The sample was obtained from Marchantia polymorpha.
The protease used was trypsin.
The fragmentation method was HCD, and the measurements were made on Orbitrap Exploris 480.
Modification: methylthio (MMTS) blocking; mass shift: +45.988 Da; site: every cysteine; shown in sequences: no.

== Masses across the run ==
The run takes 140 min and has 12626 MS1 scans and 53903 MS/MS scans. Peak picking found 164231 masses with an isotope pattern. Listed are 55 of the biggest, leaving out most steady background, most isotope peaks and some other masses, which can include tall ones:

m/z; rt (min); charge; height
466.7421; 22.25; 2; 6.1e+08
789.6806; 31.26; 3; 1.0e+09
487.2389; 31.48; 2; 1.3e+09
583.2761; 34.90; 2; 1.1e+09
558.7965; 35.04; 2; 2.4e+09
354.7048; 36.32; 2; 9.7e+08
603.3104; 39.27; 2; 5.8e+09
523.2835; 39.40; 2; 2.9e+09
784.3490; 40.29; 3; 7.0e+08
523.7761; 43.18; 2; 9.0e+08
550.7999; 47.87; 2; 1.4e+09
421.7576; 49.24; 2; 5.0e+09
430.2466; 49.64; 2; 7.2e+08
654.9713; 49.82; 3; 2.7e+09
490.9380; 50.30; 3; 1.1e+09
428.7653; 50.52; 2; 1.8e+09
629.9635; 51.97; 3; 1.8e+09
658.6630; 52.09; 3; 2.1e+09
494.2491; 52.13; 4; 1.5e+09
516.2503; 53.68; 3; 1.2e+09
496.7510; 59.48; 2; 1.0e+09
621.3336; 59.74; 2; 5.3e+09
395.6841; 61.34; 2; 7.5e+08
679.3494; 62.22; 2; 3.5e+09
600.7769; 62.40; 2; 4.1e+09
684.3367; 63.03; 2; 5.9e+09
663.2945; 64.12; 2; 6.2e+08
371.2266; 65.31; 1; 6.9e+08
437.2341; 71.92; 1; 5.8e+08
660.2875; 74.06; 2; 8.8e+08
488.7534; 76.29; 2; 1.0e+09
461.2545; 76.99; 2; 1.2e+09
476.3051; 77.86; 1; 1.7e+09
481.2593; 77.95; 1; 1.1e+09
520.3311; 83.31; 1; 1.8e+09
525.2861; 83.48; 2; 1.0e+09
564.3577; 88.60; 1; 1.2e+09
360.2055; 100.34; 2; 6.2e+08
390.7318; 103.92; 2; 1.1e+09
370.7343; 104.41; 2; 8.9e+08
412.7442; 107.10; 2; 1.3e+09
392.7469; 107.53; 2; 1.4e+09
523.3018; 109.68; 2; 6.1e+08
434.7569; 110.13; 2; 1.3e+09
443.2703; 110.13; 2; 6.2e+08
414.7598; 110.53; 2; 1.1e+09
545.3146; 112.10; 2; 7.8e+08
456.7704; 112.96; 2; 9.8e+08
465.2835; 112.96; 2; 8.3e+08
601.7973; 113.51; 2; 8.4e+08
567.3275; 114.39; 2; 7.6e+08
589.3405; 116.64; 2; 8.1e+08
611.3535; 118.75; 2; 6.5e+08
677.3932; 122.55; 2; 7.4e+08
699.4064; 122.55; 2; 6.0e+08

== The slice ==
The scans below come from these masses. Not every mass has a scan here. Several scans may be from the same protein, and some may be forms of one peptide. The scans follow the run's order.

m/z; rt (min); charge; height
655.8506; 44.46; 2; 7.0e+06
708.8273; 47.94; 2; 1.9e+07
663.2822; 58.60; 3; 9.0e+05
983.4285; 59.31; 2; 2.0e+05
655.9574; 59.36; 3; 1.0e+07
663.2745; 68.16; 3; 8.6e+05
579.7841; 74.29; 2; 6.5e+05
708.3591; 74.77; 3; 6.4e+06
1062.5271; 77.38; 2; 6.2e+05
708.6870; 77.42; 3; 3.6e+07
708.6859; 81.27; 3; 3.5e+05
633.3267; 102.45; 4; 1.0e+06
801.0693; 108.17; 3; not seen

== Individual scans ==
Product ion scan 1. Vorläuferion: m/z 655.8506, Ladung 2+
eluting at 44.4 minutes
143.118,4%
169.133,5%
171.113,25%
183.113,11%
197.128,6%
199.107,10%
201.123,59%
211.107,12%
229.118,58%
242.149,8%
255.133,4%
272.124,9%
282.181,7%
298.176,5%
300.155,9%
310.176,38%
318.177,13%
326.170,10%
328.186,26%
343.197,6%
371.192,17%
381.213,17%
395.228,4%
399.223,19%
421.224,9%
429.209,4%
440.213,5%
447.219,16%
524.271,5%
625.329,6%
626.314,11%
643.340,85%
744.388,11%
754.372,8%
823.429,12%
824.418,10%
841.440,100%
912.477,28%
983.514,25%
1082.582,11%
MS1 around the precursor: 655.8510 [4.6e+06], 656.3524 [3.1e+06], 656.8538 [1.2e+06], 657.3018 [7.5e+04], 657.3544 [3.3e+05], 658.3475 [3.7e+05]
Suggested sequence: EVVAAPTPVENGK 99%
Fragment annotation:
318.177 → y3
447.219 → y4
643.340 → y6
744.388 → y7
841.440 → y8
421.224 → y8++
912.477 → y9
983.514 → y10
1082.582 → y11
229.118 → b2
328.186 → b3
399.223 → b4
429.209 → y4-H2O
625.329 → y6-H2O
626.314 → y6-NH3
823.429 → y8-H2O
824.418 → y8-NH3
211.107 → b2-H2O
310.176 → b3-H2O
381.213 → b4-H2O
201.123 → a2
143.118 → internal VA-CO
169.133 → internal PV-CO
171.113 → internal VA
197.128 → internal PV
199.107 → internal PT
242.149 → internal VAA
298.176 → internal TPV
326.170 → internal PVE
395.228 → internal PTPV
440.213 → internal PVEN
524.271 → internal PTPVE

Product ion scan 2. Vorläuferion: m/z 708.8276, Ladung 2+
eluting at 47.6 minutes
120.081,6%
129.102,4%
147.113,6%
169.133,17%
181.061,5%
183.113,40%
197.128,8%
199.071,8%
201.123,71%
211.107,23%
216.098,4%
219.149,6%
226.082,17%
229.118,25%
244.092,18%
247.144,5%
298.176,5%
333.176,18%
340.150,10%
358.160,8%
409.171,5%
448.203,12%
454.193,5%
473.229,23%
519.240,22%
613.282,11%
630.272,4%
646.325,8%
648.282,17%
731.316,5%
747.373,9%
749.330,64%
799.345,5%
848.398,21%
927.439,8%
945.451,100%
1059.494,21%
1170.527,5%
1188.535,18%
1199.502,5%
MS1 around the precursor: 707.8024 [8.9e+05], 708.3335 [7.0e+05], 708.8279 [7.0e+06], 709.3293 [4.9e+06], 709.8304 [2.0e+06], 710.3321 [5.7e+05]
Suggested sequence: EVENPVTEADGEK 99%
Fragment annotation:
147.113 → y1
333.176 → y3
448.203 → y4
519.240 → y5
648.282 → y6
749.330 → y7
848.398 → y8
945.451 → y9
473.229 → y9++
1059.494 → y10
1188.535 → y11
229.118 → b2
358.160 → b3
129.102 → y1-H2O
630.272 → y6-H2O
731.316 → y7-H2O
927.439 → y9-H2O
1170.527 → y11-H2O
211.107 → b2-H2O
340.150 → b3-H2O
454.193 → b4-H2O
201.123 → a2
169.133 → internal PV-CO
197.128 → internal PV
216.098 → internal EN-CO
226.082 → internal EN-H2O
244.092 → internal EN
298.176 → internal PVT
613.282 → internal PVTEAD

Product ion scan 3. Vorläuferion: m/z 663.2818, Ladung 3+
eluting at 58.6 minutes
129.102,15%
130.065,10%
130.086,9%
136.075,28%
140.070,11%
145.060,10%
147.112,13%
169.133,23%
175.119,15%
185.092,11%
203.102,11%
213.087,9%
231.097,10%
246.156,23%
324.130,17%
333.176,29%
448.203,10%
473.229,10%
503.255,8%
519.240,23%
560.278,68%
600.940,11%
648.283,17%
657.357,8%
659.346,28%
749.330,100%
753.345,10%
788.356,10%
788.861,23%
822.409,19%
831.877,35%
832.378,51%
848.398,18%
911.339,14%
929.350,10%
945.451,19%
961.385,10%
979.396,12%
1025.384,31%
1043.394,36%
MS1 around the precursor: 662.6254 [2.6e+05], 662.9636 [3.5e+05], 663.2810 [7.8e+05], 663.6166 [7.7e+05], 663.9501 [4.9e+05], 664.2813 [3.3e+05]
Against scan 2, the neutral mass is about 571.18 Da heavier. Shared peaks include that scan's y3, y4, y5, y6, y7, y8, y9 and y9++. Moved by the same mass: scan 2's b3 to 929.350 (b8 here).
Suggested sequence: ETTAM[Oxidation]EVENPVTEADGEK with a sodium ion in place of a proton (+21.982 Da) (unlocalised) 90%
Fragment annotation:
147.112 → y1
333.176 → y3
448.203 → y4
519.240 → y5
648.283 → y6
749.330 → y7
848.398 → y8
945.451 → y9
473.229 → y9++
231.097 → b2
929.350 → b8
1043.394 → b9
129.102 → y1-H2O
130.086 → y1-NH3
213.087 → b2-H2O
911.339 → b8-H2O
979.396 → b9-CH4SO
1025.384 → b9-H2O
203.102 → a2

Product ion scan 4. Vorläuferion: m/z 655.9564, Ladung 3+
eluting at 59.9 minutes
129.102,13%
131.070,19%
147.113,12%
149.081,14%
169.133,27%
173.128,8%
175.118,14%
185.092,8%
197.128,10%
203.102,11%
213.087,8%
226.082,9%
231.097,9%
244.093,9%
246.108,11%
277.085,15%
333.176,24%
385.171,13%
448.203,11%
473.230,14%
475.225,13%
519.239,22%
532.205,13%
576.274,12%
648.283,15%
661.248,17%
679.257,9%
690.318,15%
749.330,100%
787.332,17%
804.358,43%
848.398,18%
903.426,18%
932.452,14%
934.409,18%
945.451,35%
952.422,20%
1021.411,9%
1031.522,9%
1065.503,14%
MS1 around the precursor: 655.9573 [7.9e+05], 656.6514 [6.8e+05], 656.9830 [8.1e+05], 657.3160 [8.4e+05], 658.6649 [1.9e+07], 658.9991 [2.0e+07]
Compared with scan 3, the neutral mass is about 21.98 Da lighter. The peaks in common include that scan's y3, y4, y5, y6, y7, y8, y9 and y9++. Shifted by that mass: scan 3's b9 to 1021.411.
Suggested sequence: ETTAM[Oxidation]EVENPVTEADGEK 99%
Fragment annotation:
147.113 → y1
333.176 → y3
448.203 → y4
519.239 → y5
648.283 → y6
749.330 → y7
848.398 → y8
945.451 → y9
473.230 → y9++
231.097 → b2
679.257 → b6
1021.411 → b9
129.102 → y1-H2O
213.087 → b2-H2O
385.171 → b4-H2O
532.205 → b5-H2O
661.248 → b6-H2O
203.102 → a2
169.133 → internal PV-CO
197.128 → internal PV
226.082 → internal EN-H2O
244.093 → internal EN
277.085 → internal M[Oxidation]E

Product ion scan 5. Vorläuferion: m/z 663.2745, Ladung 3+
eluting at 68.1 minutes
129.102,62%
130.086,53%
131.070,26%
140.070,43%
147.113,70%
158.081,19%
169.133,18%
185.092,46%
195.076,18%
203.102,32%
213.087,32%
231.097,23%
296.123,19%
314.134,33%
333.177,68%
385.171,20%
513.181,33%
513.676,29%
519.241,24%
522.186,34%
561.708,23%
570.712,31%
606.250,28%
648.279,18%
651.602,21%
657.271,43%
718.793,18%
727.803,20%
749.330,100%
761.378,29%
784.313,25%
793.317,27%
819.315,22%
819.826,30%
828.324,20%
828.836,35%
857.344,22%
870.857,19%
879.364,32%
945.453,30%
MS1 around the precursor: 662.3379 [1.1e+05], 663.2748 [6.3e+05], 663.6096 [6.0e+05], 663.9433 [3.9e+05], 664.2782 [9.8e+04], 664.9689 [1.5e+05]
Relative to scan 4, the neutral mass is about 21.95 Da heavier. The peaks in common include scan 4's b2, y1, y3, y5, y6, y7 and y9.
Suggested sequence: ETTAMEVENPVTEADGEK and a calcium ion in place of two protons (+37.947 Da), position not fixed by the fragments 90%
Fragment annotation:
147.113 → y1
333.177 → y3
519.241 → y5
648.279 → y6
749.330 → y7
945.453 → y9
727.803 → y13++
793.317 → y14++
828.836 → y15++
879.364 → y16++
231.097 → b2
129.102 → y1-H2O
130.086 → y1-NH3
718.793 → y13-H2O++
784.313 → y14-H2O++
819.826 → y15-H2O++
870.857 → y16-NH3++
213.087 → b2-H2O
314.134 → b3-H2O
385.171 → b4-H2O
203.102 → a2
657.271 → prec-H2O+++

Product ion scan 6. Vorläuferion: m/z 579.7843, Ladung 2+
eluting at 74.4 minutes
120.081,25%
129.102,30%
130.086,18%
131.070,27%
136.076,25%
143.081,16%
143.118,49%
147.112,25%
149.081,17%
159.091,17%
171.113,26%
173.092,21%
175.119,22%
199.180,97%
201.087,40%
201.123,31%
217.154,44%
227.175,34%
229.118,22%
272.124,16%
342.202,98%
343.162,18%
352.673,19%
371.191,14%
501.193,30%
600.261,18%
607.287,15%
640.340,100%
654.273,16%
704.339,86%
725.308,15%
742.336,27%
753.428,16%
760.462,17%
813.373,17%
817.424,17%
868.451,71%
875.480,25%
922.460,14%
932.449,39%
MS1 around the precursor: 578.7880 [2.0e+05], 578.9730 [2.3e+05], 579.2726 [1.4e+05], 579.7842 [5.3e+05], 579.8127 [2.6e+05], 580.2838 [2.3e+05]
Suggested sequence: AEDNAVAAAEVV 99%
Fragment annotation:
217.154 → y2
201.087 → b2
501.193 → b5
600.261 → b6
742.336 → b8
813.373 → b9
654.273 → b7-NH3
725.308 → b8-NH3
173.092 → a2

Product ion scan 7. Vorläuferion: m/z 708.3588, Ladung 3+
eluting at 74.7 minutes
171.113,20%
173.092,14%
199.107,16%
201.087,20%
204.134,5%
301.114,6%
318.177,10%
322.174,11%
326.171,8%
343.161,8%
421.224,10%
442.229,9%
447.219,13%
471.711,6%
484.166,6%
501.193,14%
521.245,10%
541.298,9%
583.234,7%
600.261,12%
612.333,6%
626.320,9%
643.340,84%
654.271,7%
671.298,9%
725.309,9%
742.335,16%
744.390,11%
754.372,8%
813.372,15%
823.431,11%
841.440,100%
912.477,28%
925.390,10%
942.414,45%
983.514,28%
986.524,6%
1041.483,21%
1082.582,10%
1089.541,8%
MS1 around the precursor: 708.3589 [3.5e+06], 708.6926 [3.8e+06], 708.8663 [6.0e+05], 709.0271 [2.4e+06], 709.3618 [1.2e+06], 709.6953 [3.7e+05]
Compared with scan 1, the neutral mass is about 812.37 Da heavier. The peaks in common include that scan's y4, y6, y7, y8, y8++, y9, y10 and y11. Moved by the same mass: that scan's b2 to 1041.483 (b11 here).
Suggested sequence: AEDNAVAAAEVVAAPTPVENGK 99%
Fragment annotation:
204.134 → y2
318.177 → y3
447.219 → y4
643.340 → y6
322.174 → y6++
744.390 → y7
841.440 → y8
421.224 → y8++
912.477 → y9
983.514 → y10
1082.582 → y11
201.087 → b2
501.193 → b5
600.261 → b6
671.298 → b7
742.335 → b8
813.372 → b9
942.414 → b10
1041.483 → b11
626.320 → y6-NH3
823.431 → y8-H2O
484.166 → b5-NH3
583.234 → b6-NH3
654.271 → b7-NH3
725.309 → b8-NH3
925.390 → b10-NH3
173.092 → a2
171.113 → internal AV
199.107 → internal PT
301.114 → internal DNA
326.171 → internal PVE
343.161 → internal VEN

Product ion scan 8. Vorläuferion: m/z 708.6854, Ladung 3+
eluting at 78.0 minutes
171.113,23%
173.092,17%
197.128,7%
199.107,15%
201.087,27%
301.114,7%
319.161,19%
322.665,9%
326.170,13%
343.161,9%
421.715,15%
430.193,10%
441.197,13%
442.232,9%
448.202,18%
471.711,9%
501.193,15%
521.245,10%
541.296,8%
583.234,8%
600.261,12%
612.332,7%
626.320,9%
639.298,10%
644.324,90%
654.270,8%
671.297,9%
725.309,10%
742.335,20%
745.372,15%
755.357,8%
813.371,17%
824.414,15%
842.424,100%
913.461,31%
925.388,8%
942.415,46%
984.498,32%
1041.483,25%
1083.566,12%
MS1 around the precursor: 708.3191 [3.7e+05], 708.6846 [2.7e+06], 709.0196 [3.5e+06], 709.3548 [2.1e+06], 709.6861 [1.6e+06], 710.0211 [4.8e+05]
Relative to scan 7, this peptide measures about 0.98 Da heavier. Shared peaks include scan 7's b2, b5, b6, b7, b8, b9, b10 and b11. Shifted by that mass, divided by the ion's charge: scan 7's y3 to 319.161, y4 to 448.202, y6 to 644.324, y6++ to 322.665, y7 to 745.372.
Suggested sequence: AEDNAVAAAEVVAAPTPVEN[Deamidated]GK 95%
Fragment annotation:
319.161 → y3
448.202 → y4
644.324 → y6
322.665 → y6++
745.372 → y7
842.424 → y8
421.715 → y8++
913.461 → y9
984.498 → y10
1083.566 → y11
201.087 → b2
501.193 → b5
600.261 → b6
671.297 → b7
742.335 → b8
813.371 → b9
942.415 → b10
1041.483 → b11
430.193 → y4-H2O
824.414 → y8-H2O
583.234 → b6-NH3
654.270 → b7-NH3
725.309 → b8-NH3
925.388 → b10-NH3
173.092 → a2
171.113 → internal AV
197.128 → internal PV
199.107 → internal PT
301.114 → internal DNA
326.170 → internal PVE
343.161 → internal AAAE
441.197 → internal PVEN[Deamidated]
639.298 → internal PTPVEN[Deamidated]

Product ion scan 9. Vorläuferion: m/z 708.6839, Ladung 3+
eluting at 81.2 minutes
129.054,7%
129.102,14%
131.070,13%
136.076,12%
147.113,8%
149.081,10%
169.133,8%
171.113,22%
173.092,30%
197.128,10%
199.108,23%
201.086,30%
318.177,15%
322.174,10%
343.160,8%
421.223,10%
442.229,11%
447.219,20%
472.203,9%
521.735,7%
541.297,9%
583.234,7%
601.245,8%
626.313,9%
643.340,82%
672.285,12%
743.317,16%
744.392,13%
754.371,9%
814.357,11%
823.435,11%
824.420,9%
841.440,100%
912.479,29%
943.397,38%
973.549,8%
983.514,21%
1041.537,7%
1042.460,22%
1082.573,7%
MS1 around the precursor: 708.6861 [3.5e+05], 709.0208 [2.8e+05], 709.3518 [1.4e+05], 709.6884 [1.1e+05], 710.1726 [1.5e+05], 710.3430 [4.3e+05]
Relative to scan 7, the neutral mass is about 0.98 Da heavier. Recurring here: that scan's y6, y6++, y7, y8, y8++, y9, y10 and y11. Moved by the same mass: that scan's b6 to 601.245, b7 to 672.285, b8 to 743.317, b9 to 814.357, b10 to 943.397.
Suggested sequence: AEDN[Deamidated]AVAAAEVVAAPTPVENGK 95%
Fragment annotation:
147.113 → y1
318.177 → y3
447.219 → y4
643.340 → y6
322.174 → y6++
744.392 → y7
841.440 → y8
421.223 → y8++
912.479 → y9
983.514 → y10
1082.573 → y11
201.086 → b2
601.245 → b6
672.285 → b7
743.317 → b8
814.357 → b9
943.397 → b10
1042.460 → b11
129.102 → y1-H2O
626.313 → y6-NH3
823.435 → y8-H2O
824.420 → y8-NH3
583.234 → b6-H2O
173.092 → a2
169.133 → internal PV-CO
171.113 → internal AV
197.128 → internal PV
199.108 → internal PT
343.160 → internal VEN

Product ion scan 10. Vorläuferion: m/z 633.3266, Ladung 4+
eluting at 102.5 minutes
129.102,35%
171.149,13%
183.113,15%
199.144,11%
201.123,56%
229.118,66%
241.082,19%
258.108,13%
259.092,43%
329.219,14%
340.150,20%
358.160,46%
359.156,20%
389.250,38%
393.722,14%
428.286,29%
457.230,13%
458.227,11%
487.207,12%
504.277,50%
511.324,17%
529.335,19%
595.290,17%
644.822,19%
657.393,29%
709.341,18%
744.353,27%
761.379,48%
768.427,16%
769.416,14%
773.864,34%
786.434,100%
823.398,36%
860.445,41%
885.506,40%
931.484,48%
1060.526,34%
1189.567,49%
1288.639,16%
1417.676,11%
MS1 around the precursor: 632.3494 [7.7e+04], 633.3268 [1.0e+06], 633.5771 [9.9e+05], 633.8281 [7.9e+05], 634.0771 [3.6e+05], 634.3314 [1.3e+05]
Suggested sequence: KTVVTQEVVEEVEEAVQEN[Deamidated]GGKK 99%
Fragment annotation:
389.250 → y4
504.277 → y5
761.379 → y7
860.445 → y8
931.484 → y9
1060.526 → y10
1189.567 → y11
595.290 → y11++
1288.639 → y12
644.822 → y12++
1417.676 → y13
709.341 → y13++
773.864 → y14++
823.398 → y15++
329.219 → b3
428.286 → b4
529.335 → b5
657.393 → b6
786.434 → b7
393.722 → b7++
885.506 → b8
129.102 → y1-H2O
744.353 → y7-NH3
511.324 → b5-H2O
768.427 → b7-H2O
171.149 → internal VV-CO
183.113 → internal TV-H2O
199.144 → internal VV
201.123 → internal TV
229.118 → internal EV
241.082 → internal EE-H2O
258.108 → internal QE
259.092 → internal EE
340.150 → internal VEE-H2O
358.160 → internal VEE
359.156 → internal TQE
457.230 → internal EVVE
458.227 → internal VTQE
487.207 → internal EEVE

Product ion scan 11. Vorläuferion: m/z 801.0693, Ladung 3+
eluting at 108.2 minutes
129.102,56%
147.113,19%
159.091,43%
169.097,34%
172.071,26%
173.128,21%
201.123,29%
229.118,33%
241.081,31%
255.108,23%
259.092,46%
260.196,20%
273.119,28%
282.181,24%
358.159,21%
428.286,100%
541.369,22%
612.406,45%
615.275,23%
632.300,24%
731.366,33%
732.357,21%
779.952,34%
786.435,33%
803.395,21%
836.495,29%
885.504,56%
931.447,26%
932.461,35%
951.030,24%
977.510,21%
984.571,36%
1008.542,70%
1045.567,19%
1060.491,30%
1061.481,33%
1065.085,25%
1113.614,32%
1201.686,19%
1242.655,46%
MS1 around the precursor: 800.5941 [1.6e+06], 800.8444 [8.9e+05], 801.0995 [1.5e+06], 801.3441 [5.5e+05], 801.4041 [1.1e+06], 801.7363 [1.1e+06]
Relative to scan 10, this peptide measures about 129.09 Da lighter. The peaks in common include scan 10's b4, b7 and b8. Moved by the same mass: that scan's y7 to 632.300 (y6 here), y8 to 731.366 (y7 here), y10 to 931.447 (y9 here), y11 to 1060.491 (y10 here).
Suggested sequence: KTVVTQEVVEEVEEAVQENGGK 99%
Fragment annotation:
147.113 → y1
632.300 → y6
731.366 → y7
931.447 → y9
1060.491 → y10
428.286 → b4
786.435 → b7
885.504 → b8
984.571 → b9
1113.614 → b10
1242.655 → b11
129.102 → y1-H2O
615.275 → y6-NH3
358.159 → internal VEE

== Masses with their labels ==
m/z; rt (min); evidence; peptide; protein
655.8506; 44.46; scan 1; EVVAAPTPVENGK; Nucleolar protein 56 (A0A176VUP9)
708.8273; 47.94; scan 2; EVENPVTEADGEK; Nucleolar protein 56 (A0A176VUP9)
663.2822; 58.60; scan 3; ETTAM[Oxidation]EVENPVTEADGEK with a sodium ion in place of a proton (+21.982 Da) (unlocalised); Nucleolar protein 56 (A0A176VUP9)
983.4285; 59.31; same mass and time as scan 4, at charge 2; ETTAM[Oxidation]EVENPVTEADGEK; Nucleolar protein 56 (A0A176VUP9)
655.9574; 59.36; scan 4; ETTAM[Oxidation]EVENPVTEADGEK; Nucleolar protein 56 (A0A176VUP9)
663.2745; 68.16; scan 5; ETTAMEVENPVTEADGEK plus a calcium ion in place of two protons (+37.947 Da), site not determined; Nucleolar protein 56 (A0A176VUP9)
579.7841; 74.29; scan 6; AEDNAVAAAEVV; Nucleolar protein 56 (A0A176VUP9)
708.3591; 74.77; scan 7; AEDNAVAAAEVVAAPTPVENGK; Nucleolar protein 56 (A0A176VUP9)
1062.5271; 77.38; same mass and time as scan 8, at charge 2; AEDNAVAAAEVVAAPTPVEN[Deamidated]GK; Nucleolar protein 56 (A0A176VUP9)
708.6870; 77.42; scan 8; AEDNAVAAAEVVAAPTPVEN[Deamidated]GK; Nucleolar protein 56 (A0A176VUP9)
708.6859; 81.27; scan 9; AEDN[Deamidated]AVAAAEVVAAPTPVENGK; Nucleolar protein 56 (A0A176VUP9)
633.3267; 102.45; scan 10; KTVVTQEVVEEVEEAVQEN[Deamidated]GGKK; Nucleolar protein 56 (A0A176VUP9)
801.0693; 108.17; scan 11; KTVVTQEVVEEVEEAVQENGGK; Nucleolar protein 56 (A0A176VUP9)

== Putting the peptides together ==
- Scans 1, 2, 3, 4, 5, 6, 7, 8, 9, 10 and 11: 7 peptides of Nucleolar protein 56 (AXG93_2415s1090, A0A176VUP9). These scans cover residues 506-523, 534-555 and 560-582 of its 618 residues.